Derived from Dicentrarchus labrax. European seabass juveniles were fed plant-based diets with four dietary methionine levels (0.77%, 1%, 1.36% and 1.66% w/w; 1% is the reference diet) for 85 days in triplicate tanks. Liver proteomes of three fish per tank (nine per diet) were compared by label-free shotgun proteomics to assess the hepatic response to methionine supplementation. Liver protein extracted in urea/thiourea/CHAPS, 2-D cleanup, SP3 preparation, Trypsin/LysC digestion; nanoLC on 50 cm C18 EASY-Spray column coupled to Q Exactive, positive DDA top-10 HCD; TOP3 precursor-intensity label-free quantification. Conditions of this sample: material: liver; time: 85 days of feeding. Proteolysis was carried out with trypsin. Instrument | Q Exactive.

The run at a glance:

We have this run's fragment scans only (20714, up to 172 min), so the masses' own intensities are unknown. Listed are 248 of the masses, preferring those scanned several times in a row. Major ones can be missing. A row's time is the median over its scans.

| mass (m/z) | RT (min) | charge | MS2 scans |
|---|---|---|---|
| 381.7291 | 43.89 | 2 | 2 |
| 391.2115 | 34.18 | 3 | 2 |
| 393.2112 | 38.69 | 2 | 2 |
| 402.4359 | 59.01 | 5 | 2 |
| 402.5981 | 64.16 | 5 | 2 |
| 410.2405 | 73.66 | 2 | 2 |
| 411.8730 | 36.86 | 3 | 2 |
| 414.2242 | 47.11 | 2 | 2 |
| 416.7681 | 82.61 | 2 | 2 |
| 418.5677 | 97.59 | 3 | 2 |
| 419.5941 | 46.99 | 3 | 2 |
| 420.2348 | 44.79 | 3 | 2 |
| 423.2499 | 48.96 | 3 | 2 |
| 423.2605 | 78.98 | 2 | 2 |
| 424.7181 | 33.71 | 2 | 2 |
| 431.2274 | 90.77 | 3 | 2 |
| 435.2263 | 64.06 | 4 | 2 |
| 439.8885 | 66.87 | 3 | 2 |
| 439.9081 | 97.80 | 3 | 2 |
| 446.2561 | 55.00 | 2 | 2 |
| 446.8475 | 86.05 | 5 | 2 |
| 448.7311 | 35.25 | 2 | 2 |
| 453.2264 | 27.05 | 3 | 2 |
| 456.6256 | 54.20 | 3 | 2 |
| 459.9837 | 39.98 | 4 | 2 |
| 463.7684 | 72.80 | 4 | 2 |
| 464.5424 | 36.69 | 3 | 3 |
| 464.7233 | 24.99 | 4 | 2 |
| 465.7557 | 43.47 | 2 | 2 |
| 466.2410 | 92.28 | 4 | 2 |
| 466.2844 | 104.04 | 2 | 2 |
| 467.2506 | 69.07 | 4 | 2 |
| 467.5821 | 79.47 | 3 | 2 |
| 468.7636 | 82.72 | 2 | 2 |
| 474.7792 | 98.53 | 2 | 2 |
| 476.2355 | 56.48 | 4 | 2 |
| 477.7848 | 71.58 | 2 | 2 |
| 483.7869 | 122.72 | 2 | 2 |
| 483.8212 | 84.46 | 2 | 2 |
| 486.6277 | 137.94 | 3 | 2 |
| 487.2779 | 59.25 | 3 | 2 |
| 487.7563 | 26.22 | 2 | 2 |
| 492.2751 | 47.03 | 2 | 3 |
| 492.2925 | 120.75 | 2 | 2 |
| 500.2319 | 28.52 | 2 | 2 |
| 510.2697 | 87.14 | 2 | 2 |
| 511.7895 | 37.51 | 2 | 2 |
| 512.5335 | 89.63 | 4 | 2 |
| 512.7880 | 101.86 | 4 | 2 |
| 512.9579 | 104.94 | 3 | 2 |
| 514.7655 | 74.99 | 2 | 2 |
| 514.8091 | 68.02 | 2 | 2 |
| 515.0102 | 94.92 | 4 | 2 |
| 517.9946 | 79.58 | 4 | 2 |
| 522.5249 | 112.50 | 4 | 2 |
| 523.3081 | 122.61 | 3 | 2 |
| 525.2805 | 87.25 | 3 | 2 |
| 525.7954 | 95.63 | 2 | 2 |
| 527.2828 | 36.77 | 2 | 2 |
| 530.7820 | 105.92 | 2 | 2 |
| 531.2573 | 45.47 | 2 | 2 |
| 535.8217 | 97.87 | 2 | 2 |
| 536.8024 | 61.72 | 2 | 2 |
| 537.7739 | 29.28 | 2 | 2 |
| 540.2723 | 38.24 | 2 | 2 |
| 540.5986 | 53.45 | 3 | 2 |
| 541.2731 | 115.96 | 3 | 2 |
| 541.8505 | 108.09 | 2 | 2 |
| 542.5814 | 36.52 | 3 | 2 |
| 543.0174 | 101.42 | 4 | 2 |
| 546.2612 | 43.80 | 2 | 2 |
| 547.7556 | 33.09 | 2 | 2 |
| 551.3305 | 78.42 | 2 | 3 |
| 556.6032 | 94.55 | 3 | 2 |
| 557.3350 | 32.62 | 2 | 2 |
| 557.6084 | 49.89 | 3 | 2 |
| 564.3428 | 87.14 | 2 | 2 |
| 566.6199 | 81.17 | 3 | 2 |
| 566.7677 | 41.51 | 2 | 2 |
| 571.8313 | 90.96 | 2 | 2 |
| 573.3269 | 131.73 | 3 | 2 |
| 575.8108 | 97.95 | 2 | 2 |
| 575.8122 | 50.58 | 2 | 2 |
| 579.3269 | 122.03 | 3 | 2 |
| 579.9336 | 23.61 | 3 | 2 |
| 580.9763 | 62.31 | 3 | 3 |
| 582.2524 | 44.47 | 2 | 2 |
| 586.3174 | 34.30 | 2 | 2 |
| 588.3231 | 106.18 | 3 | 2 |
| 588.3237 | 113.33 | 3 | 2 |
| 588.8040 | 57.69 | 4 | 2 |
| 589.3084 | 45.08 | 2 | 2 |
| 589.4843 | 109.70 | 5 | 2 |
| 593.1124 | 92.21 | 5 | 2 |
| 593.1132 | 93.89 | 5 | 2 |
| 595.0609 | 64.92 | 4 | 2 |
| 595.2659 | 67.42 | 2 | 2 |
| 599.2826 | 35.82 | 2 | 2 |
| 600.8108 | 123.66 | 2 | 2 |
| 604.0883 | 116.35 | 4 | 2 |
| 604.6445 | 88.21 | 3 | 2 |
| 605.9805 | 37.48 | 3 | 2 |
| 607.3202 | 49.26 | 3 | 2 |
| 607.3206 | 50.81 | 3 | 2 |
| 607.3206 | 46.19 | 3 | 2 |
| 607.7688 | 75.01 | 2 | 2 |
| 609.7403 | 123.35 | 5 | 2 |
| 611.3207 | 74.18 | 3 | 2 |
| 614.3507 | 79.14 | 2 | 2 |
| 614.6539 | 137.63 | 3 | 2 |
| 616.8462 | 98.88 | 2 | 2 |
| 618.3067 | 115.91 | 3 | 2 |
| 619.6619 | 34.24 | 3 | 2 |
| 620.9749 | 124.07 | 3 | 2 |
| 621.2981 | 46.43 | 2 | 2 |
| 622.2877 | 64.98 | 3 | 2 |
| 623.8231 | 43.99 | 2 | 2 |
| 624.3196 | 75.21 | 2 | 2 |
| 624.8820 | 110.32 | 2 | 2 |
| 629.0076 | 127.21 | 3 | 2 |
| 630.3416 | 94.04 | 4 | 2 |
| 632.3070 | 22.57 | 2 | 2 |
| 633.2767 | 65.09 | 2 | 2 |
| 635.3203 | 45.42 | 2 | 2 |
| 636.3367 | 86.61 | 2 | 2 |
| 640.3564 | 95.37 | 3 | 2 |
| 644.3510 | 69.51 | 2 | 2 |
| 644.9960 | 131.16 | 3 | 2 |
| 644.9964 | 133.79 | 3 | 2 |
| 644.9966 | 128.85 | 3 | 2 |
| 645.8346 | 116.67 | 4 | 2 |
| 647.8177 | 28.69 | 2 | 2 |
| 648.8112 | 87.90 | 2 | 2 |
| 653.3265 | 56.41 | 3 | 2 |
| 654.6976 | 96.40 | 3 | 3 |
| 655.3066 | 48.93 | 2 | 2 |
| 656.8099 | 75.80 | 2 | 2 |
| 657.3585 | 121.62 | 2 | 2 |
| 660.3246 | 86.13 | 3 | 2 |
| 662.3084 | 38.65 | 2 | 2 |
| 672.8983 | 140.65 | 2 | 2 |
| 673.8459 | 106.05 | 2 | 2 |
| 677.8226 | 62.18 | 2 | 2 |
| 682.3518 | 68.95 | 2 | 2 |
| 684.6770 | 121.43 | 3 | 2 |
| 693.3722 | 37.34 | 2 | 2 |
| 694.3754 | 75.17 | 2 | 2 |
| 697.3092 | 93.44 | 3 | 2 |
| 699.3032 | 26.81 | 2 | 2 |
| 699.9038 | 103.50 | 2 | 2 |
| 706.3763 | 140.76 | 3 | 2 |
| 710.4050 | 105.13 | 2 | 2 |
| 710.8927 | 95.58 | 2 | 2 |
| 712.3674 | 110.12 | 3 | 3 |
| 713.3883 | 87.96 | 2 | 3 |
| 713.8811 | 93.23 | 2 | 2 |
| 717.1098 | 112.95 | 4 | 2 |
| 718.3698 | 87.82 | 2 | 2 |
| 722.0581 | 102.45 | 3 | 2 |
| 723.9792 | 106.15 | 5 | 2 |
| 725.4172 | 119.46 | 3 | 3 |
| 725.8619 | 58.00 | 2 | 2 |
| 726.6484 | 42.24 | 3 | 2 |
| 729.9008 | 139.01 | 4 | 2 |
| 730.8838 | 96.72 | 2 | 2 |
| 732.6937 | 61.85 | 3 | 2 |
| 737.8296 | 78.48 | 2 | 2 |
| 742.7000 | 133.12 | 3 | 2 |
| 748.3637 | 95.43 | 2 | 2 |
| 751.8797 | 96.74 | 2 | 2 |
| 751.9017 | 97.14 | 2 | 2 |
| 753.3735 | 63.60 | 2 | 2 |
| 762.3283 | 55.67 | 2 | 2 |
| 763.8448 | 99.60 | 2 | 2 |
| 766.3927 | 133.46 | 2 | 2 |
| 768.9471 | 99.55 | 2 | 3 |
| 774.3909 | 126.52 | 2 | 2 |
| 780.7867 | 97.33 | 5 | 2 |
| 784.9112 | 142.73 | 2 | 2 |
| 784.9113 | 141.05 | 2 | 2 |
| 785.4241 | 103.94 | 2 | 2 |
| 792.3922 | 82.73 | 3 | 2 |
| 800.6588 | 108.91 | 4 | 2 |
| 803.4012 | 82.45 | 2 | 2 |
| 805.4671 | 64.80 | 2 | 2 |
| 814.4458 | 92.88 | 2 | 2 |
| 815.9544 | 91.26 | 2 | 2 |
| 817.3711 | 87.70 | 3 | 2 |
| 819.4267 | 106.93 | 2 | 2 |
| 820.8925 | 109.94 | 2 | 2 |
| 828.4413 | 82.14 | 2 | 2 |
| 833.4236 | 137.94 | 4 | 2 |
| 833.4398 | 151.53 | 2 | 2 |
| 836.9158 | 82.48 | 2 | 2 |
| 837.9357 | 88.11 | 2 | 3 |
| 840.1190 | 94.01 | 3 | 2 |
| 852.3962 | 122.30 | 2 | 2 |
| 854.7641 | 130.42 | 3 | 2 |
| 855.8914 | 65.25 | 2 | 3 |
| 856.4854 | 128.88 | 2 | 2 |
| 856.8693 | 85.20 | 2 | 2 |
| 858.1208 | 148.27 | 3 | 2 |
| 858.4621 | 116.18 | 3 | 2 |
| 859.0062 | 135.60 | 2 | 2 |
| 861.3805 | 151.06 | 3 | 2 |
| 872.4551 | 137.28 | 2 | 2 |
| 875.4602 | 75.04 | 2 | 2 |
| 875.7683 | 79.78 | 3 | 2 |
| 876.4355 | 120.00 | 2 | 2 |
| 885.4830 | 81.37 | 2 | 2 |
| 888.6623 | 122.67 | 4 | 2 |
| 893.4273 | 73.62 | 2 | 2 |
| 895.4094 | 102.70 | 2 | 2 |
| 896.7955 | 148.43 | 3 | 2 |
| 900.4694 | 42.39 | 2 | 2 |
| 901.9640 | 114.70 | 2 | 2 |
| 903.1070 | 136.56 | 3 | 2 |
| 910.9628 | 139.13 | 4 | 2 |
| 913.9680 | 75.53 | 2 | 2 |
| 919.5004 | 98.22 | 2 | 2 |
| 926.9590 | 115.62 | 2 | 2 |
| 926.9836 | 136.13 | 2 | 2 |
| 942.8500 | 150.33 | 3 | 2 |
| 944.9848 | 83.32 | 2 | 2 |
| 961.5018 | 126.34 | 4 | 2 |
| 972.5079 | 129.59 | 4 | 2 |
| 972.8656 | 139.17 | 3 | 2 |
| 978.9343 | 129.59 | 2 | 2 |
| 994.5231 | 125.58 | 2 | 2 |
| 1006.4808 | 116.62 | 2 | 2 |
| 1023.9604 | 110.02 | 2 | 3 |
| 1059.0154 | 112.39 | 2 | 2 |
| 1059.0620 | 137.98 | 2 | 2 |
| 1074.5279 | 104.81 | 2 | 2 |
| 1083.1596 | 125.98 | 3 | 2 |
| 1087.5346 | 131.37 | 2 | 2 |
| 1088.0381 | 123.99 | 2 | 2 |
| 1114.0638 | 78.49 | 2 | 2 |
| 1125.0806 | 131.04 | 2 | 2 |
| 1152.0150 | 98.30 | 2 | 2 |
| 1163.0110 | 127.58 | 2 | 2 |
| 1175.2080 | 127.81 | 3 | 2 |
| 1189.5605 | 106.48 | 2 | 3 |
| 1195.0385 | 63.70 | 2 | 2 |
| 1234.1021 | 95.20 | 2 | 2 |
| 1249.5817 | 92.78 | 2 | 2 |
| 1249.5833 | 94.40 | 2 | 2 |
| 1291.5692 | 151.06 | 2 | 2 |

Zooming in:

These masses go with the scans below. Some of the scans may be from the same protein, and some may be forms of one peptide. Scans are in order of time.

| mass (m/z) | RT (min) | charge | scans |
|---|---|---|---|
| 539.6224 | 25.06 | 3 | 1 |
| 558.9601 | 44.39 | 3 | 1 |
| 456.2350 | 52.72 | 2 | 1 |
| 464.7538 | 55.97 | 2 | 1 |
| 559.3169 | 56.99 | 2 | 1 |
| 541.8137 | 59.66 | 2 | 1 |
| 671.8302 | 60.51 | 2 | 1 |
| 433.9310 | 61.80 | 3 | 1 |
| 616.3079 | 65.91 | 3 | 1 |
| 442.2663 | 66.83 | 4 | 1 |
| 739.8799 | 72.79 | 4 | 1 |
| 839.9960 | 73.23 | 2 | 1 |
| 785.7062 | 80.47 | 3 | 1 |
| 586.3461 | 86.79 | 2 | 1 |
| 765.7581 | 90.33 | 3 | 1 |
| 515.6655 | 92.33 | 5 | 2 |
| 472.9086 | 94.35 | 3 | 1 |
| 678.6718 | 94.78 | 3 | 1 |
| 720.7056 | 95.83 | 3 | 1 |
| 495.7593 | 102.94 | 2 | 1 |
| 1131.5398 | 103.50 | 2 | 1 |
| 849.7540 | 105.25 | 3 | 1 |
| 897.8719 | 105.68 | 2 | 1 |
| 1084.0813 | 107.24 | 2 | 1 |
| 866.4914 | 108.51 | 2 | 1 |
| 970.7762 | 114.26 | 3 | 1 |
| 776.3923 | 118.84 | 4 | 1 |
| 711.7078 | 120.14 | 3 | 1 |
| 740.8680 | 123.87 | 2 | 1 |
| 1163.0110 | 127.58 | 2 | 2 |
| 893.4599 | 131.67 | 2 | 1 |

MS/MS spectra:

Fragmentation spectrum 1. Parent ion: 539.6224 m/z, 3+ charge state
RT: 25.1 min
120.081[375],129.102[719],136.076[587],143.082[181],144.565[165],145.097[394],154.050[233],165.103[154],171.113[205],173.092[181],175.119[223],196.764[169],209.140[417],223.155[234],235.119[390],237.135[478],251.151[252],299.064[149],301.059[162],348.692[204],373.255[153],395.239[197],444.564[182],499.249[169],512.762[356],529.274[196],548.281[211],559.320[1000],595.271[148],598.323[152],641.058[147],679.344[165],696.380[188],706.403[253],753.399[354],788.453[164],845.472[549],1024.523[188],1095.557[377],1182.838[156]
Assignment: TALHVAAAEGHGEVVR [0.99]
Protein: glutaminase (LOC127378678, A0A8C4DU17)
Marked peaks: 559.32 is y5; 145.10 is a2; 1095.56 is y11; 512.76 is y10 2+; 753.40 is y7; 175.12 is y1; 548.28 is y11 2+; 348.69 is y6 2+; 696.38 is y6; 1024.52 is y10; 444.56 is y13 3+; 173.09 is b2; 373.26 is y3

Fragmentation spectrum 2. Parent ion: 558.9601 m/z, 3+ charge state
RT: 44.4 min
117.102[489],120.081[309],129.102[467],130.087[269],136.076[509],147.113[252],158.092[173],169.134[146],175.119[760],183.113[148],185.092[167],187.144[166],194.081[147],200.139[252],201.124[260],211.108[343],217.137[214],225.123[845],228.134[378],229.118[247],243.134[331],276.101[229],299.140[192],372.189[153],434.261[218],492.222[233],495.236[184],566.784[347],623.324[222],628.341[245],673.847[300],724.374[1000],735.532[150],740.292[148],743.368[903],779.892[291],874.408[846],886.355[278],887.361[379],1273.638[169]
Assignment: VQTTLTVVEEERDR [0.90]
Protein: Transport and Golgi organization protein 1 homolog (MIA3, A0A8P4K2I3)
Marked peaks: 724.37 is y12 2+; 175.12 is y1; 228.13 is b2; 566.78 is y9 2+; 211.11 is b2-NH3; 673.85 is y11 2+; 779.89 is y13-NH3 2+; 200.14 is a2; 623.32 is y10 2+; 158.09 is y1-NH3

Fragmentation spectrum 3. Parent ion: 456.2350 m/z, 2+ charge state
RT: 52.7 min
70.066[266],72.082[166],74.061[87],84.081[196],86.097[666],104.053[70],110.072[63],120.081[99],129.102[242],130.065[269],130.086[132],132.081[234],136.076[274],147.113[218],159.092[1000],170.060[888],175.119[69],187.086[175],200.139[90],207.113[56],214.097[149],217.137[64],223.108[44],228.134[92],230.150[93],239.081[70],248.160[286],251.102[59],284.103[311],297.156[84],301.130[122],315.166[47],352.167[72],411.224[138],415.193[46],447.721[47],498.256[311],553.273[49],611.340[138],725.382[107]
Assignment: WNISYTK [0.99]
Protein: C-1-tetrahydrofolate synthase, cytoplasmic (A0A8C4EMD1)
Marked peaks: 159.09 is imm(W); 86.10 is imm(L/I); 498.26 is y4; 284.10 is b2-NH3; 248.16 is y2; 136.08 is imm(Y); 129.10 is y1-H2O; 147.11 is y1; 84.08 is imm(K-NH3); 411.22 is y3; 611.34 is y5; 130.09 is y1-NH3; 301.13 is b2; 725.38 is y6; 230.15 is y2-H2O; 228.13 is int. NI; 200.14 is int. NI-CO; 74.06 is imm(T); 297.16 is int. NIS-H2O; 251.10 is int. SY; 447.72 is parent-NH3 2+; 315.17 is int. NIS; 223.11 is int. SY-CO

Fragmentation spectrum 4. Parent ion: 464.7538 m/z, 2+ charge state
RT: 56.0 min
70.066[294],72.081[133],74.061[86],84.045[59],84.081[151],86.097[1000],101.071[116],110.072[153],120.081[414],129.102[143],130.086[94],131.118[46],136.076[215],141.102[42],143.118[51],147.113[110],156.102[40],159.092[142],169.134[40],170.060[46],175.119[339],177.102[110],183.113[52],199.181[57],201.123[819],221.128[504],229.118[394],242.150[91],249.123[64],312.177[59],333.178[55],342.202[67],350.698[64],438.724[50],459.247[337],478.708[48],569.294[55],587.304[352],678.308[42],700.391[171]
Assignment: DLLQFHR [0.99]
Protein: mannose-1-phosphate guanylyltransferase (gmppb, A0A8C4GGE3)
Marked peaks: 86.10 is imm(L/I); 201.12 is a2; 120.08 is imm(F); 229.12 is b2; 587.30 is y4; 175.12 is y1; 459.25 is y3; 700.39 is y5; 110.07 is imm(H); 101.07 is imm(Q); 242.15 is int. LQ; 342.20 is b3; 350.70 is y5 2+; 312.18 is y2; 84.05 is imm(Q-NH3); 569.29 is y4-H2O

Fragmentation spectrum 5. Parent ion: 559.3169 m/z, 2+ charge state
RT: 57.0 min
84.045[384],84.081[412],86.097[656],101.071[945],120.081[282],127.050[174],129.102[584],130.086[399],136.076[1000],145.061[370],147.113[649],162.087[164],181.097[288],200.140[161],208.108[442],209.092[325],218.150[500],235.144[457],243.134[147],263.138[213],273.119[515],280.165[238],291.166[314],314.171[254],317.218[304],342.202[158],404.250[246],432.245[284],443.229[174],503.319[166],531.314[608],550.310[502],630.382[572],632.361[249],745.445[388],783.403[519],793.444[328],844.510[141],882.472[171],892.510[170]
Assignment: QPVYVVDVAK [0.99]
Protein: NADH dehydrogenase [ubiquinone] 1 alpha subcomplex subunit 9, mitochondrial (ndufa9a, A0A8C4H288)
Marked peaks: 136.08 is imm(Y); 101.07 is a1; 147.11 is y1; 531.31 is y5; 129.10 is y1-H2O; 630.38 is y6; 783.40 is b7-H2O; 550.31 is parent-H2O 2+; 218.15 is y2; 235.14 is int. VY-CO; 208.11 is b2-H2O; 84.08 is imm(K-NH3); 130.09 is y1-NH3; 84.05 is imm(Q-NH3); 793.44 is y7; 209.09 is b2-NH3; 317.22 is y3; 432.25 is y4; 314.17 is int. VVD; 263.14 is int. VY; 882.47 is b8-H2O; 892.51 is y8; 200.14 is y2-H2O

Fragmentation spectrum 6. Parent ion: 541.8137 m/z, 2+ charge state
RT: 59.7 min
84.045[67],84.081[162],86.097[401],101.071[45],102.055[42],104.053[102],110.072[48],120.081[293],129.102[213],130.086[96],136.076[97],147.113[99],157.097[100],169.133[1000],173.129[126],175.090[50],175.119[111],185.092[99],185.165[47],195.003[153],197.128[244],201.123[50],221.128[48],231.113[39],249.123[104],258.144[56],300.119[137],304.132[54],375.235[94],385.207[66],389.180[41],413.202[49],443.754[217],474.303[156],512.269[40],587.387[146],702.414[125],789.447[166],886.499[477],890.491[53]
Assignment: PVPSDIVISR [0.99]
Protein: C-1-tetrahydrofolate synthase, cytoplasmic (A0A8C4EMD1)
Marked peaks: 169.13 is a2; 886.50 is y8; 86.10 is imm(L/I); 197.13 is b2; 443.75 is y8 2+; 789.45 is y7; 474.30 is y4; 587.39 is y5; 300.12 is int. PSD; 173.13 is int. IS-CO; 702.41 is y6; 175.12 is y1; 157.10 is int. PS-CO; 185.09 is int. PS; 375.24 is y3; 890.49 is b9-H2O; 201.12 is int. IS; 413.20 is int. PSDI; 512.27 is int. PSDIV

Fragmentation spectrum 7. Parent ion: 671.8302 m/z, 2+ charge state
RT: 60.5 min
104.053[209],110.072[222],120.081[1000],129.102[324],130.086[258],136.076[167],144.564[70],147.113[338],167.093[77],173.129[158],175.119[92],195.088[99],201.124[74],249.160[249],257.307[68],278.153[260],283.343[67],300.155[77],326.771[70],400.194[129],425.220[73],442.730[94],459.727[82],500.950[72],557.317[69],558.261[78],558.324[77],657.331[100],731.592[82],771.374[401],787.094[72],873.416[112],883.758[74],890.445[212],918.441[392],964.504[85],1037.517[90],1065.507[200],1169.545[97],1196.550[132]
Assignment: RQDGTVNFFMK [0.99]
Protein: Fibrinogen C-terminal domain-containing protein (LOC127373807, A0A8C4H4H1)
Marked peaks: 120.08 is imm(F); 771.37 is b7; 918.44 is b8; 147.11 is y1; 129.10 is y1-H2O; 278.15 is y2; 130.09 is y1-NH3; 890.45 is a8; 104.05 is imm(M); 1065.51 is b9; 173.13 is int. TV-CO; 1196.55 is b10; 400.19 is b3; 657.33 is b6; 1037.52 is a9; 459.73 is b8 2+; 558.26 is b5; 201.12 is int. TV; 425.22 is y3

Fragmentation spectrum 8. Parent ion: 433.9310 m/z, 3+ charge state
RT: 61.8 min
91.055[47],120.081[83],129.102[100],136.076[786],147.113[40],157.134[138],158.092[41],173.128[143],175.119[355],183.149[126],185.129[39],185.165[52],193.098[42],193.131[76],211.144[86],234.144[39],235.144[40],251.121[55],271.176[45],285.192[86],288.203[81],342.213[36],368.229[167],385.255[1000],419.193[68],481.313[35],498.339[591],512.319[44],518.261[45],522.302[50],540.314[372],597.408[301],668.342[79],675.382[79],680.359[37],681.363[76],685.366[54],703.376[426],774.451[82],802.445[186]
Assignment: KGVPTGYVLPIR [0.99]
Protein: C-1-tetrahydrofolate synthase, cytoplasmic (A0A8C4EMD1)
Marked peaks: 385.26 is y3; 136.08 is imm(Y); 498.34 is y4; 703.38 is b7; 540.31 is b6; 175.12 is y1; 597.41 is y5; 802.45 is b8; 368.23 is y3-NH3; 183.15 is int. LP-CO; 211.14 is int. LP; 285.19 is b3; 774.45 is a8; 288.20 is y2; 675.38 is a7; 193.13 is y3 2+; 419.19 is int. PTGY; 685.37 is b7-H2O; 522.30 is b6-H2O; 518.26 is int. PTGYV; 271.18 is y2-NH3; 512.32 is a6; 158.09 is y1-NH3; 481.31 is y4-NH3

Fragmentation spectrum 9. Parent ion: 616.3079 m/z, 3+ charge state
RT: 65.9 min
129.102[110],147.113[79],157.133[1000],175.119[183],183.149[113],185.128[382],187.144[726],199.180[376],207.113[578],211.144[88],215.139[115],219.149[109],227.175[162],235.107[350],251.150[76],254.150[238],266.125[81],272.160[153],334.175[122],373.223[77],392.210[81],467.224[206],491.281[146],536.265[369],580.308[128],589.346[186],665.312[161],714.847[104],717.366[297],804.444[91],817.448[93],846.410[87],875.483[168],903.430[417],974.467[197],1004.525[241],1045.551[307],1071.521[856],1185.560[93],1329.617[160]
Assignment: AISFVGSNPAGEHIYER [0.99]
Protein: Methylmalonate-semialdehyde/malonate-semialdehyde dehydrogenase [acylating], mitochondrial (LOC127367833, A0A8C4D911)
Marked peaks: 157.13 is a2; 1071.52 is y9; 207.11 is int. SF-CO; 903.43 is y7; 185.13 is b2; 536.27 is y9 2+; 235.11 is int. SF; 717.37 is y5; 254.15 is b3-H2O; 467.22 is y3; 974.47 is y8; 175.12 is y1; 665.31 is y12 2+; 1329.62 is y12; 272.16 is b3; 580.31 is y4; 334.18 is int. SFV; 714.85 is y13 2+; 1185.56 is y10; 846.41 is y6; 251.15 is int. HI

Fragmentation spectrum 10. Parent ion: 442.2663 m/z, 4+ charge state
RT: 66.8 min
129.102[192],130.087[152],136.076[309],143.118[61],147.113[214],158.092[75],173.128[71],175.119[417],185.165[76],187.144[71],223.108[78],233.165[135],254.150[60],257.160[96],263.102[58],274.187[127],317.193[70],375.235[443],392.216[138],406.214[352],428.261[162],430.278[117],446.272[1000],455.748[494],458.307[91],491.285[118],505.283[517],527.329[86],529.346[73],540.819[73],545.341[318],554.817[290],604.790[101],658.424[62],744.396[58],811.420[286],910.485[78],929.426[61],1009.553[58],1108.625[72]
Assignment: YSGLRPHVVVLVATVR [0.99]
Protein: C-1-tetrahydrofolate synthase, cytoplasmic (A0A8C4EMD1)
Marked peaks: 446.27 is y4; 505.28 is b9 2+; 455.75 is b8 2+; 375.24 is y3; 175.12 is y1; 406.21 is b7 2+; 545.34 is y5; 136.08 is imm(Y); 554.82 is b10 2+; 811.42 is b7; 428.26 is y4-H2O; 274.19 is y2; 257.16 is y2-NH3; 527.33 is y5-H2O; 910.49 is b8; 223.11 is a2; 158.09 is y1-NH3; 1108.63 is b10; 658.42 is y6; 1009.55 is b9

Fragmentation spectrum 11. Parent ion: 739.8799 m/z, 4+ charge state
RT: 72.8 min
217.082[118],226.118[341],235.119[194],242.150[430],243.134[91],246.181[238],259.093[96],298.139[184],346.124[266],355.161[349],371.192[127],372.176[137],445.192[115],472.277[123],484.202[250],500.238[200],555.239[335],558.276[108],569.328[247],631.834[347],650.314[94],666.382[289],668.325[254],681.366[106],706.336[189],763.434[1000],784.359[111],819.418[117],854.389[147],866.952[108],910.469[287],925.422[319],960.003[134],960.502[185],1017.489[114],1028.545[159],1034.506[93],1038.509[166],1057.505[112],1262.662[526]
Assignment: AVAEPQEEAIVSEEIVPHHQPPPPEVK [0.99]
Protein: LYRIC protein (A0A8C4DX50)
Marked peaks: 763.43 is y7; 1262.66 is y11; 242.15 is b3; 355.16 is int. EPQ; 631.83 is y11 2+; 226.12 is int. PQ; 555.24 is int. PQEEA; 925.42 is b9; 666.38 is y6; 910.47 is y16 2+; 346.12 is int. SEE; 668.33 is int. PQEEAI; 484.20 is int. EPQE; 569.33 is y5; 246.18 is y2; 500.24 is int. PHHQ; 235.12 is int. PH; 960.50 is y17 2+ M+1; 298.14 is int. AEP; 1038.51 is b10; 1028.55 is y9; 854.39 is b8; 372.18 is int. EEI; 960.00 is y17 2+; 371.19 is b4; 472.28 is y4; 217.08 is int. SE; 445.19 is int. VSEE; 866.95 is y15 2+; 681.37 is y12 2+; 259.09 is int. EE; 243.13 is int. EI

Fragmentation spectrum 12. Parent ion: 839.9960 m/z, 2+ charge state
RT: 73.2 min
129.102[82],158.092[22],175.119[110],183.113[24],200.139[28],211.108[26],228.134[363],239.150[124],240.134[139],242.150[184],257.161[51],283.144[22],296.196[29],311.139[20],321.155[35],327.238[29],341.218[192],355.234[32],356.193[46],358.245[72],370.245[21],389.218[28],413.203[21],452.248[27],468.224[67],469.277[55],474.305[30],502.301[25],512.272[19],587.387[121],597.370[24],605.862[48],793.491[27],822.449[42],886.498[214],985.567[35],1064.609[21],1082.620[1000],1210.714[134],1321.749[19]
Compared with scan 6, the neutral mass is about 596.36 Da heavier. Shared peaks include scan 6's y1, y4, y5 and y8. Moved by the same mass: that scan's b2 to 793.49 (b7 here).
Assignment: LNLQKPVPSDIVISR [0.99]
Protein: C-1-tetrahydrofolate synthase, cytoplasmic (A0A8C4EMD1)
Marked peaks: 1082.62 is y10; 228.13 is b2; 886.50 is y8; 341.22 is b3; 242.15 is int. LQ; 1210.71 is y11; 587.39 is y5; 175.12 is y1; 469.28 is b4; 257.16 is int. QK; 605.86 is y11 2+; 356.19 is int. NLQ; 985.57 is y9; 474.31 is y4; 200.14 is a2; 452.25 is b4-NH3; 793.49 is b7; 211.11 is b2-NH3; 597.37 is b5; 158.09 is y1-NH3; 370.25 is int. LQK; 1064.61 is y10-H2O; 413.20 is int. PSDI; 1321.75 is y12-NH3; 512.27 is int. PSDIV

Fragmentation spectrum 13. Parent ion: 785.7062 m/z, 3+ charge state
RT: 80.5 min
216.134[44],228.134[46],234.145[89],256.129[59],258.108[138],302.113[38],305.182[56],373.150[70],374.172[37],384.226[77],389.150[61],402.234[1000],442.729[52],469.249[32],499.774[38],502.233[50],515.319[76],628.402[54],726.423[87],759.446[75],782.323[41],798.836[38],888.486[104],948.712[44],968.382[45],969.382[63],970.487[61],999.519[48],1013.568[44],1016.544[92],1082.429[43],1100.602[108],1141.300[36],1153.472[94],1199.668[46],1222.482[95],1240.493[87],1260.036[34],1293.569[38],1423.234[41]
Assignment: NGPGFHGDGEGGASVQEMLIPASK [0.99]
Protein: K Homology domain-containing protein (LOC127365047, A0A8P4K8F4)
Marked peaks: 402.23 is y4; 258.11 is int. QE; 888.49 is y8; 1222.48 is b14-H2O; 1153.47 is b13; 1016.54 is y9; 234.15 is y2; 1240.49 is b14; 384.23 is y4-H2O; 515.32 is y5; 759.45 is y7; 389.15 is int. QEM; 256.13 is int. PAS; 305.18 is y3; 628.40 is y6; 502.23 is int. QEML; 999.52 is y9-NH3; 228.13 is int. VQ; 968.38 is b10; 216.13 is y2-H2O; 1082.43 is b12; 782.32 is b8; 798.84 is b17 2+; 499.77 is y9-H2O 2+; 374.17 is int. EML

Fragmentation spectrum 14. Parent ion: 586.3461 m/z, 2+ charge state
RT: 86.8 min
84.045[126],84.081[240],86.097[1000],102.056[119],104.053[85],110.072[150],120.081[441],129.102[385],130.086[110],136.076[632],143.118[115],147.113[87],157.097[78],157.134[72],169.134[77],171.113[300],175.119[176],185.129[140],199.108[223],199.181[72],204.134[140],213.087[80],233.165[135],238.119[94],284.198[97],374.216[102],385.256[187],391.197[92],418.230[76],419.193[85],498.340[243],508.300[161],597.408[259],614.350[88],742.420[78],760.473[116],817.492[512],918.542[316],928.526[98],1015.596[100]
Against scan 8, the neutral mass is about 128.09 Da lighter. Recurring here: scan 8's y1, y3, y4 and y5. Shifted by that mass: scan 8's b3 to 157.10 (b2 here).
Assignment: GVPTGYVLPIR [0.99]
Protein: C-1-tetrahydrofolate synthase, cytoplasmic (A0A8C4EMD1)
Marked peaks: 86.10 is imm(L/I); 136.08 is imm(Y); 817.49 is y7; 129.10 is a2; 918.54 is y8; 171.11 is int. PT-CO; 597.41 is y5; 498.34 is y4; 199.11 is int. PT; 385.26 is y3; 175.12 is y1; 508.30 is y9 2+; 760.47 is y6; 1015.60 is y9; 419.19 is int. PTGY; 157.10 is b2

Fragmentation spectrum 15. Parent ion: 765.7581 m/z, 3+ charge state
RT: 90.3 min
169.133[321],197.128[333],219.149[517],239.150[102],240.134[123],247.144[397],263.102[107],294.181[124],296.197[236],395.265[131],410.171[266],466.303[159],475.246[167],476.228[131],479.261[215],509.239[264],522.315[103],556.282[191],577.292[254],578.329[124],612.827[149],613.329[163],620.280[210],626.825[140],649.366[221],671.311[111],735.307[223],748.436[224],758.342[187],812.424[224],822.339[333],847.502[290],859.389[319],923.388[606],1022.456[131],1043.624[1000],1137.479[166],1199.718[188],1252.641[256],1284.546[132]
Assignment: KQIENAQHFGVPVVVAVNAFK [0.99]
Protein: C-1-tetrahydrofolate synthase, cytoplasmic (A0A8C4EMD1)
Marked peaks: 1043.62 is y10; 197.13 is int. VP; 169.13 is int. VP-CO; 847.50 is y8; 1252.64 is b11; 577.29 is b10 2+; 296.20 is int. VPV; 812.42 is b7; 748.44 is y7; 649.37 is y6; 479.26 is y4; 1199.72 is y12; 475.25 is b8 2+; 613.33 is b5; 466.30 is int. PVVVA; 626.83 is b11 2+; 395.27 is int. VPVV; 578.33 is y5; 294.18 is y2; 240.13 is y4 2+; 522.32 is y10 2+; 239.15 is b2-H2O

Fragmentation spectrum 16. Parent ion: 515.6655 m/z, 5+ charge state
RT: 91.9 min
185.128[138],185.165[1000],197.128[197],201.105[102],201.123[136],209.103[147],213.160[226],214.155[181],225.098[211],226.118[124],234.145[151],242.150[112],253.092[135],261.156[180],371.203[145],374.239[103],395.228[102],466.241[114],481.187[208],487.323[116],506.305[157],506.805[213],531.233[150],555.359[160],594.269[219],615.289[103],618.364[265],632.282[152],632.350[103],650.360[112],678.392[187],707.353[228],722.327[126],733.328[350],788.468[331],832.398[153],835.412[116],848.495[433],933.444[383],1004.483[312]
Assignment: IVGAPMHDLLLWSHATVTTC(+57.02)HSK [0.90]
Protein: C-1-tetrahydrofolate synthase, cytoplasmic (A0A8C4EMD1)
Marked peaks: 185.17 is a2; 933.44 is y8; 733.33 is y6; 1004.48 is y9; 707.35 is int. PMHDLL; 213.16 is b2; 594.27 is int. PMHDL; 481.19 is int. PMHD; 832.40 is y7; 632.28 is y5; 234.15 is y2; 531.23 is y4; 371.20 is y3; 226.12 is int. GAP

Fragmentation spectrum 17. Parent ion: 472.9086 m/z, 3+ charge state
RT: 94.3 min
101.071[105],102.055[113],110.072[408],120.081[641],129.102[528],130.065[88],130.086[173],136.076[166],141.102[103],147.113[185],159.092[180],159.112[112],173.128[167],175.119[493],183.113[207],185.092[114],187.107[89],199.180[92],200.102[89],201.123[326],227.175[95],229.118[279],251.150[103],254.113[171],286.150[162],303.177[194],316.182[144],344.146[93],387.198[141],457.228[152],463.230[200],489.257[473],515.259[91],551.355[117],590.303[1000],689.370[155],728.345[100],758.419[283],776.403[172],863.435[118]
Assignment: LDIDPSSVTWQR [0.99]
Protein: C-1-tetrahydrofolate synthase, cytoplasmic (A0A8C4EMD1)
Marked peaks: 590.30 is y4; 175.12 is y1; 489.26 is y3; 201.12 is a2; 229.12 is b2; 303.18 is y2; 159.09 is imm(W); 776.40 is y6; 286.15 is y2-NH3; 689.37 is y5; 457.23 is b4; 863.44 is y7; 185.09 is int. PS; 159.11 is int. SV-CO; 101.07 is imm(Q); 728.35 is b7; 344.15 is int. DID; 515.26 is int. VTWQ; 187.11 is int. SV

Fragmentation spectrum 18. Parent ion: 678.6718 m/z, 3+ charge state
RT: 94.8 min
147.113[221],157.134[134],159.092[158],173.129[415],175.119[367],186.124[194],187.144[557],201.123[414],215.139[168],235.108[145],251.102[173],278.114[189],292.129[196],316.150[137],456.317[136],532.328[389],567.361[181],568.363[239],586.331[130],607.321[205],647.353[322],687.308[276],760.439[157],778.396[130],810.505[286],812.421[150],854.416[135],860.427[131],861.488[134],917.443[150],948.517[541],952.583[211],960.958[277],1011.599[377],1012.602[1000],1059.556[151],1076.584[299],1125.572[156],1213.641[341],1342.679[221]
Assignment: LSDYNVEHQSTIDMLLR [0.99]
Protein: ISG15 ubiquitin like modifier (LOC127375864, A0A8P4KRP9)
Marked peaks: 187.14 is int. TI-CO; 948.52 is y8; 173.13 is a2; 201.12 is b2; 532.33 is y4; 175.12 is y1; 1213.64 is y10; 647.35 is y5; 1076.58 is y9; 960.96 is y16 2+; 1342.68 is y11; 607.32 is y10 2+; 278.11 is int. YN; 215.14 is int. TI; 760.44 is y6; 1059.56 is y9-NH3; 917.44 is y15 2+; 316.15 is b3; 861.49 is y7; 778.40 is y13 2+

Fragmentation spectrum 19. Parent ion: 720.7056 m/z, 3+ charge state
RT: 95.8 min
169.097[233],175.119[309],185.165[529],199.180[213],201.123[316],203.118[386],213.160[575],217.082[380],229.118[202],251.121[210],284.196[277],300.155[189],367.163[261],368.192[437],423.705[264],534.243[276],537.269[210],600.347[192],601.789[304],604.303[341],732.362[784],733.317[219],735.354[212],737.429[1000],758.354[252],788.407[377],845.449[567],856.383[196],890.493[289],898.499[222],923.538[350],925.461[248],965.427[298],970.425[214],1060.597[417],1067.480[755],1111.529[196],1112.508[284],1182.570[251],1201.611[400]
Assignment: C(+57.02)QHAVHLINELIQTAQER [0.99]
Protein: K Homology domain-containing protein (LOC127365047, A0A8P4K8F4)
Marked peaks: 732.36 is y6; 845.45 is y7; 1201.61 is y10; 604.30 is y5; 175.12 is y1; 601.79 is b10 2+; 423.71 is b7 2+; 367.16 is b6 2+; 733.32 is b6; 537.27 is b9 2+

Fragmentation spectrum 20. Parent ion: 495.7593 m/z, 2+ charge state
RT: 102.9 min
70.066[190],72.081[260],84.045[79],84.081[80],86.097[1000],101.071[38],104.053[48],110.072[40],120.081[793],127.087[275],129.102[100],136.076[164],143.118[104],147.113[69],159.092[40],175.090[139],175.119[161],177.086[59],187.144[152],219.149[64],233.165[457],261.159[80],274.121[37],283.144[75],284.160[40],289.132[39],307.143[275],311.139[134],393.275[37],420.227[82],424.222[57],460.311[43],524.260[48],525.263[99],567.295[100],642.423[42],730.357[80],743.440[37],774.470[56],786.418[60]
Assignment: LFYFLC(+57.02)K [0.99]
Protein: F-box only protein 6 (LOC127377121, A0A8C4EQF6)
Marked peaks: 86.10 is imm(L/I); 120.08 is imm(F); 233.17 is a2; 307.14 is y2; 136.08 is imm(Y); 311.14 is int. FY; 129.10 is y1-H2O; 567.30 is y4; 420.23 is y3; 730.36 is y5; 84.08 is imm(K-NH3); 261.16 is b2; 283.14 is int. FY-CO; 147.11 is y1; 424.22 is b3; 289.13 is y2-H2O; 274.12 is int. LC(+57.02)

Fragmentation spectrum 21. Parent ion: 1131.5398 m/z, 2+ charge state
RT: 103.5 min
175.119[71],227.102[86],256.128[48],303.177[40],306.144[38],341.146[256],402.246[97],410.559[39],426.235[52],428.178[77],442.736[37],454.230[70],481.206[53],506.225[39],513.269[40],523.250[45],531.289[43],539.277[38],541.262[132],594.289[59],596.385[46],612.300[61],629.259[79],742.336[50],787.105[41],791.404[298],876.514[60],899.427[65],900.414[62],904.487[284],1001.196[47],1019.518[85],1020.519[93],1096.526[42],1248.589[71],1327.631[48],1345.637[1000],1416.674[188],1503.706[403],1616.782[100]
Assignment: AFSPENLSAPGGDDLPYEVQR [0.99]
Protein: Aspartoacylase (aspa, A0A8P4KHP3)
Marked peaks: 1345.64 is y12; 1503.71 is y14; 791.40 is y6; 904.49 is y7; 341.15 is int. PEN; 1416.67 is y13; 541.26 is int. PENLS; 1616.78 is y15; 402.25 is y3; 1020.52 is y8 M+1; 227.10 is int. PE; 1019.52 is y8; 629.26 is b6-NH3; 428.18 is int. SPEN; 175.12 is y1; 1248.59 is y11; 454.23 is int. PENL; 899.43 is b9-H2O; 900.41 is b9-NH3; 612.30 is int. PENLSA; 742.34 is b7-NH3; 256.13 is int. SAP; 1327.63 is y12-H2O; 531.29 is y4; 303.18 is y2; 306.14 is b3

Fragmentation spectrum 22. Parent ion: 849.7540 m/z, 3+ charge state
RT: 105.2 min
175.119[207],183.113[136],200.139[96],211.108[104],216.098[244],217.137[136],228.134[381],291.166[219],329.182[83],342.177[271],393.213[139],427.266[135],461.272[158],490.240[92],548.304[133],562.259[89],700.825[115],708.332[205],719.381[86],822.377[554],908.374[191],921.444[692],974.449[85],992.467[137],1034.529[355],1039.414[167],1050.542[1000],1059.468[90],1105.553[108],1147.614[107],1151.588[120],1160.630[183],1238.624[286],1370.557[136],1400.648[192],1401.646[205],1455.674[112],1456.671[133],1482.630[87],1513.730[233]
Assignment: INNLQEVSHSYDIIVNC(+57.02)SGLGSK [0.90]
Protein: D-aspartate oxidase (ddo, A0A8P4K922)
Marked peaks: 921.44 is y9; 822.38 is y8; 228.13 is b2; 1034.53 is y10; 342.18 is b3; 1513.73 is b13; 291.17 is y3; 708.33 is y7; 1401.65 is b12 M+1; 1400.65 is b12; 461.27 is y5; 548.30 is y6; 700.83 is b12 2+; 1147.61 is y11; 211.11 is b2-NH3; 200.14 is a2

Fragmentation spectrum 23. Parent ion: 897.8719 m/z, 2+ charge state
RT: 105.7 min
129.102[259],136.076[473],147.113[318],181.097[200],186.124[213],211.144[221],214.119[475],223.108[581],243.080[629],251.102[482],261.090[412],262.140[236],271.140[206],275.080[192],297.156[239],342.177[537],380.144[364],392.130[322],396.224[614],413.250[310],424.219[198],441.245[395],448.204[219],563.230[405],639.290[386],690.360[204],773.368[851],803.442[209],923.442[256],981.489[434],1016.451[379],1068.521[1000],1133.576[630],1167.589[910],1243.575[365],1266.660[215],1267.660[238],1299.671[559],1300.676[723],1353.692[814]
Assignment: (+42.01)-SMMC(+57.02)GGLNEPIDADDK [0.99]
Protein: Cystatin-B (CYTB, E6ZIU0)
Marked peaks: 773.37 is y7; 243.08 is b2-H2O; 342.18 is int. GGLN; 261.09 is b2; 563.23 is y5; 1016.45 is y9; 1243.58 is y12; 392.13 is b3; 147.11 is y1; 129.10 is y1-H2O; 262.14 is y2; 448.20 is y4; 275.08 is int. C(+57.02)GG

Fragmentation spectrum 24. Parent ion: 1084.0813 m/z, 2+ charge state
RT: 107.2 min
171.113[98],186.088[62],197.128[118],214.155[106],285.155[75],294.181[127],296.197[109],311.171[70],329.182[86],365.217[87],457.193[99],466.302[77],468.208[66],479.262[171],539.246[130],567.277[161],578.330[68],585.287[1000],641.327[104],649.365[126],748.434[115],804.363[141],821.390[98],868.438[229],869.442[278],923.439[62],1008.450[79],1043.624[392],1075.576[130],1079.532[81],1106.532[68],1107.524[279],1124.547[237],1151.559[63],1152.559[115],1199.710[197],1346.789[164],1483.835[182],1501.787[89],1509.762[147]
Relative to scan 15, this peptide measures about 128.10 Da lighter. Shared peaks include scan 15's y2, y4, y5, y6, y7, y10 and y12. Shifted by that mass: scan 15's b11 to 1124.55 (b10 here).
Assignment: QIENAQHFGVPVVVAVNAFK [0.90]
Protein: C-1-tetrahydrofolate synthase, cytoplasmic (A0A8C4EMD1)
Marked peaks: 1043.62 is y10; 1107.52 is b10-NH3; 1124.55 is b10; 1199.71 is y12; 1483.84 is y14; 479.26 is y4; 1346.79 is y13; 804.36 is b7-NH3; 1075.58 is parent-NH3 2+; 539.25 is b5-NH3; 294.18 is y2; 649.37 is y6; 197.13 is int. VP; 748.43 is y7; 296.20 is int. VPV; 214.16 is a2; 821.39 is b7; 171.11 is int. VA; 1501.79 is b14-NH3; 365.22 is y3; 1008.45 is b9-NH3; 466.30 is int. PVVVA; 285.16 is int. AVN; 578.33 is y5; 1106.53 is b10-H2O; 468.21 is b4-NH3; 186.09 is int. NA

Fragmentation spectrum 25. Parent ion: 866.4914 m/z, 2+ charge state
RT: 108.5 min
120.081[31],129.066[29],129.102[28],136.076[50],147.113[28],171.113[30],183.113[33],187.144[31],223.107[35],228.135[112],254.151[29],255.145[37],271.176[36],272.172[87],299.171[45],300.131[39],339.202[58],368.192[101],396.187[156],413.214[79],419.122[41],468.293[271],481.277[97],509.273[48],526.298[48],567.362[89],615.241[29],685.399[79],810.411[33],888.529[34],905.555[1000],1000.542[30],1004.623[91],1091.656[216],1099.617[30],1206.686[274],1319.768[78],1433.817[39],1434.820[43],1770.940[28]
Assignment: LGGANLDSVPLQVPVPR [0.99]
Protein: K Homology domain-containing protein (LOC127365047, A0A8P4K8F4)
Marked peaks: 905.56 is y8; 1206.69 is y11; 468.29 is y4; 1091.66 is y10; 396.19 is b5-NH3; 228.14 is b3; 1004.62 is y9; 567.36 is y5; 272.17 is y2; 413.21 is b5; 1319.77 is y12; 339.20 is int. PLQ; 526.30 is b6; 509.27 is b6-NH3; 299.17 is b4; 1434.82 is y13 M+1; 300.13 is int. GGAN; 1433.82 is y13; 255.15 is y2-NH3; 271.18 is a4; 888.53 is y8-NH3; 171.11 is b2; 129.07 is int. GA

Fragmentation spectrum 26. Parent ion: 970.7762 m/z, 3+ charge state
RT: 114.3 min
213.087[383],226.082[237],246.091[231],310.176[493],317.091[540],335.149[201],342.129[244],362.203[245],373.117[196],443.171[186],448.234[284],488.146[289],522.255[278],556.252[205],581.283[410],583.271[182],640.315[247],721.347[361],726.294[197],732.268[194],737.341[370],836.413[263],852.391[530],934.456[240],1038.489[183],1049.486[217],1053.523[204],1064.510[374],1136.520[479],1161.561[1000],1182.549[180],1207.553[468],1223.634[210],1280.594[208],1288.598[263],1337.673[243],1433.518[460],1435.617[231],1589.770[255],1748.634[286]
Assignment: NMNTLYPDATPEDLQASDNVC(+57.02)IIC(+57.02)R [0.90]
Protein: RING-type E3 ubiquitin transferase (A0A8C4GLV0)
Marked peaks: 1136.52 is y9; 1207.55 is y10; 721.35 is y5; 448.23 is y3; 342.13 is int. PED; 934.46 is y7; 246.09 is b2; 1049.49 is y8; 556.25 is b5-H2O; 335.15 is y2; 443.17 is b4-H2O; 583.27 is int. PEDLQ

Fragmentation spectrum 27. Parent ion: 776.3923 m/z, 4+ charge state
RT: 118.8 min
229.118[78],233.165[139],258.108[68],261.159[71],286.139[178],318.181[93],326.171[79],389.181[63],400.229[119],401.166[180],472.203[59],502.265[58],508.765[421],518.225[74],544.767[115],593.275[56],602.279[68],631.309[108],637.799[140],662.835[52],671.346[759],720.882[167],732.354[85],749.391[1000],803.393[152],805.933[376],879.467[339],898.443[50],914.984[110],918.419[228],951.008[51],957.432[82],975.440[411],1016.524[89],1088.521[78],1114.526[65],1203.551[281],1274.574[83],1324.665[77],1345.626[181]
Assignment: none found

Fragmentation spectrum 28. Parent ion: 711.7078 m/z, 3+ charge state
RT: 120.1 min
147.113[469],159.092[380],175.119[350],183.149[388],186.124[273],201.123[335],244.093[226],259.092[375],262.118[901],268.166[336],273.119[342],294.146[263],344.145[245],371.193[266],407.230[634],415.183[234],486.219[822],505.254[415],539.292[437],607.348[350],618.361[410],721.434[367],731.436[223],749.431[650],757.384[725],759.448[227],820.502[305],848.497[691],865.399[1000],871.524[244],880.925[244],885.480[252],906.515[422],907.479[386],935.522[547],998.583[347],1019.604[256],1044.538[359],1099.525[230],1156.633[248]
Assignment: SGQPITTEDLGVSGALTVLM(+15.99)K [0.90]
Protein: C-1-tetrahydrofolate synthase, cytoplasmic (A0A8C4EMD1)
Marked peaks: 848.50 is y8; 407.23 is y3; 935.52 is y9; 147.11 is y1; 607.35 is y5; 273.12 is b3; 294.15 is y2; 871.52 is y9-CH4SO; 415.18 is int. EDLG; 1099.53 is b11

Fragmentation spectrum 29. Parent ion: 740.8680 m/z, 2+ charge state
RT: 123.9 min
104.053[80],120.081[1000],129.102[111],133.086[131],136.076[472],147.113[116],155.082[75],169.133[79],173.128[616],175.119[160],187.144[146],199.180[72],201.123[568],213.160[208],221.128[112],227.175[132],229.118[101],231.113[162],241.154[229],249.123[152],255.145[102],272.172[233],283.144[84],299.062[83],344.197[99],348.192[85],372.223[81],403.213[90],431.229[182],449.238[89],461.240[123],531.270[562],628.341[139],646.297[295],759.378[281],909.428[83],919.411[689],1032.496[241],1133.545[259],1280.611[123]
Assignment: SIFTLC(+57.02)LDGAMPR [0.99]
Protein: Carnitine O-acetyltransferase a (A0A8C4F0H7)
Marked peaks: 120.08 is imm(F); 919.41 is y8; 173.13 is a2; 201.12 is b2; 531.27 is y5; 646.30 is y6; 759.38 is y7; 1133.55 is y10; 1032.50 is y9; 272.17 is y2; 431.23 is b4-H2O; 231.11 is int. FT-H2O; 175.12 is y1; 249.12 is int. FT; 1280.61 is y11; 221.13 is int. FT-CO; 255.15 is y2-NH3; 229.12 is int. LD; 403.21 is y3; 449.24 is b4; 348.19 is b3; 104.05 is imm(M)

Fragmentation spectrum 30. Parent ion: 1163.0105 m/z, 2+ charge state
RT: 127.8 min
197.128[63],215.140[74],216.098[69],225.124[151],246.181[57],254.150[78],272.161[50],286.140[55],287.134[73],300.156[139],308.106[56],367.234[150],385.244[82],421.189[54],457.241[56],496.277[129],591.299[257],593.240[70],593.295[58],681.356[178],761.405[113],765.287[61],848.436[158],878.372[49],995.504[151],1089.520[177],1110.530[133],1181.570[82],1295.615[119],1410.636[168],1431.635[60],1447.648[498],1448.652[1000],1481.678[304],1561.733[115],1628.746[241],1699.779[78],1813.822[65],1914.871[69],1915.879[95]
Assignment: GDLGDC(+57.02)FLPC(+57.02)TPNGC(+57.02)MELIR [0.60] or other [0.40]
Protein: C-1-tetrahydrofolate synthase, cytoplasmic (A0A8C4EMD1), if the peptide is right
Marked peaks: 1447.65 is y12; 1089.52 is y9; 765.29 is b7; 286.14 is b3; 878.37 is b8

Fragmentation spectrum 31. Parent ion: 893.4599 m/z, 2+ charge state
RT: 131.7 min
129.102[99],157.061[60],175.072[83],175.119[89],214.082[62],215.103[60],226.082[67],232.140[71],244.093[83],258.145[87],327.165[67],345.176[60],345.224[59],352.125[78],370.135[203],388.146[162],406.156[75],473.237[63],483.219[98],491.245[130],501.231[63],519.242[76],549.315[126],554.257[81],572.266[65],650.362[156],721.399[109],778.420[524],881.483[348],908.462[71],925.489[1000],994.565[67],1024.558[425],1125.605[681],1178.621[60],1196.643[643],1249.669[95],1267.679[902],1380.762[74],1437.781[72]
Assignment: SSSSGIAATVFGATGFLGR [0.99]
Protein: NADH dehydrogenase [ubiquinone] 1 alpha subcomplex subunit 9, mitochondrial (ndufa9a, A0A8C4H288)
Marked peaks: 925.49 is y9; 1267.68 is y13; 1125.61 is y11; 1196.64 is y12; 778.42 is y8; 1024.56 is y10; 388.15 is b5-H2O; 650.36 is y6; 491.25 is a6; 549.32 is y5; 721.40 is y7; 1249.67 is y13-H2O; 175.12 is y1; 258.15 is int. SGI; 244.09 is b3-H2O; 175.07 is b2; 519.24 is b6; 406.16 is b5; 1380.76 is y14; 1437.78 is y15; 908.46 is y9-NH3; 232.14 is y2; 572.27 is b7-H2O; 501.23 is b6-H2O; 345.18 is int. SSGI; 1178.62 is y12-H2O; 157.06 is b2-H2O; 345.22 is y3

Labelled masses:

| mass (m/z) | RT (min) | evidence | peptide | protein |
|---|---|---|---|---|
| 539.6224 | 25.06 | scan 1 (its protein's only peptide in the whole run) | TALHVAAAEGHGEVVR | glutaminase (A0A8C4DU17) (rests on one peptide) |
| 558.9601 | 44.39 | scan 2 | VQTTLTVVEEERDR | MIA3 |
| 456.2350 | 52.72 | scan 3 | WNISYTK | C-1-tetrahydrofolate synthase, cytoplasmic (A0A8C4EMD1) |
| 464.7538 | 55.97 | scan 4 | DLLQFHR | gmppb |
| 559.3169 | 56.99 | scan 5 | QPVYVVDVAK | ndufa9a |
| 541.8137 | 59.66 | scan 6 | PVPSDIVISR | C-1-tetrahydrofolate synthase, cytoplasmic (A0A8C4EMD1) |
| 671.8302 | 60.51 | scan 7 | RQDGTVNFFMK | Fibrinogen C-terminal domain-containing protein (A0A8C4H4H1) |
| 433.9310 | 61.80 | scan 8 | KGVPTGYVLPIR | C-1-tetrahydrofolate synthase, cytoplasmic (A0A8C4EMD1) |
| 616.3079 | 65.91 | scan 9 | AISFVGSNPAGEHIYER | Methylmalonate-semialdehyde/malonate-semialdehyde dehydrogenase [acylating], mitochondrial (A0A8C4D911) |
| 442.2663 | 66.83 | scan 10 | YSGLRPHVVVLVATVR | C-1-tetrahydrofolate synthase, cytoplasmic (A0A8C4EMD1) |
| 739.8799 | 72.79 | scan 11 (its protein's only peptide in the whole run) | AVAEPQEEAIVSEEIVPHHQPPPPEVK | LYRIC protein (A0A8C4DX50) (rests on one peptide) |
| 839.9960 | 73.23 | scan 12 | LNLQKPVPSDIVISR | C-1-tetrahydrofolate synthase, cytoplasmic (A0A8C4EMD1) |
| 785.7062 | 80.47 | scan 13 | NGPGFHGDGEGGASVQEMLIPASK | K Homology domain-containing protein (A0A8P4K8F4) |
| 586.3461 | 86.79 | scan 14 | GVPTGYVLPIR | C-1-tetrahydrofolate synthase, cytoplasmic (A0A8C4EMD1) |
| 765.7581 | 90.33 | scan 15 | KQIENAQHFGVPVVVAVNAFK | C-1-tetrahydrofolate synthase, cytoplasmic (A0A8C4EMD1) |
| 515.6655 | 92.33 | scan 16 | IVGAPMHDLLLWSHATVTTC(+57.02)HSK | C-1-tetrahydrofolate synthase, cytoplasmic (A0A8C4EMD1) |
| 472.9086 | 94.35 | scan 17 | LDIDPSSVTWQR | C-1-tetrahydrofolate synthase, cytoplasmic (A0A8C4EMD1) |
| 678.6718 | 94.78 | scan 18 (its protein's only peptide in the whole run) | LSDYNVEHQSTIDMLLR | ISG15 ubiquitin like modifier (A0A8P4KRP9) (rests on one peptide) |
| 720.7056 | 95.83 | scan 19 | C(+57.02)QHAVHLINELIQTAQER | K Homology domain-containing protein (A0A8P4K8F4) |
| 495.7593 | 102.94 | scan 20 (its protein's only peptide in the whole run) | LFYFLC(+57.02)K | F-box only protein 6 (A0A8C4EQF6) (rests on one peptide) |
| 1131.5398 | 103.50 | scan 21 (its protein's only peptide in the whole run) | AFSPENLSAPGGDDLPYEVQR | aspa (rests on one peptide) |
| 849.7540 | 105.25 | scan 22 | INNLQEVSHSYDIIVNC(+57.02)SGLGSK | ddo |
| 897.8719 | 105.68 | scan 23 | (+42.01)-SMMC(+57.02)GGLNEPIDADDK | CYTB |
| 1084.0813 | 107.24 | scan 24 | QIENAQHFGVPVVVAVNAFK | C-1-tetrahydrofolate synthase, cytoplasmic (A0A8C4EMD1) |
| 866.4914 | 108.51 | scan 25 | LGGANLDSVPLQVPVPR | K Homology domain-containing protein (A0A8P4K8F4) |
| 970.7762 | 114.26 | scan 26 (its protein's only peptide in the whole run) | NMNTLYPDATPEDLQASDNVC(+57.02)IIC(+57.02)R | RING-type E3 ubiquitin transferase (A0A8C4GLV0) (rests on one peptide) |
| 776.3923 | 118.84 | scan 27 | unlabelled | - |
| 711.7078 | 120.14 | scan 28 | SGQPITTEDLGVSGALTVLM(+15.99)K | C-1-tetrahydrofolate synthase, cytoplasmic (A0A8C4EMD1) |
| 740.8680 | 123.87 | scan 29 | SIFTLC(+57.02)LDGAMPR | Carnitine O-acetyltransferase a (A0A8C4F0H7) |
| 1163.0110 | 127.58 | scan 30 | GDLGDC(+57.02)FLPC(+57.02)TPNGC(+57.02)MELIR (uncertain) | C-1-tetrahydrofolate synthase, cytoplasmic (A0A8C4EMD1), if the peptide is right |
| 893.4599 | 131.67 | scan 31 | SSSSGIAATVFGATGFLGR | ndufa9a |

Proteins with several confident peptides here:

- Scans 3, 6, 8, 10, 12, 14, 15, 16, 17, 24 and 28: 11 peptides of C-1-tetrahydrofolate synthase, cytoplasmic (A0A8C4EMD1). These scans cover residues 202-224, 329-350, 547-558, 622-642, 713-728, 766-786 and 904-915 of its 961 residues. Scan 30 may belong here too.
- Scans 5 and 31: 2 peptides of NADH dehydrogenase [ubiquinone] 1 alpha subcomplex subunit 9, mitochondrial (ndufa9a, A0A8C4H288). These scans cover residues 54-72 and 244-253 of its 383 residues.
- Scans 13, 19 and 25: 3 peptides of K Homology domain-containing protein (LOC127365047, A0A8P4K8F4). These scans cover residues 154-177, 254-270 and 318-335 of its 567 residues.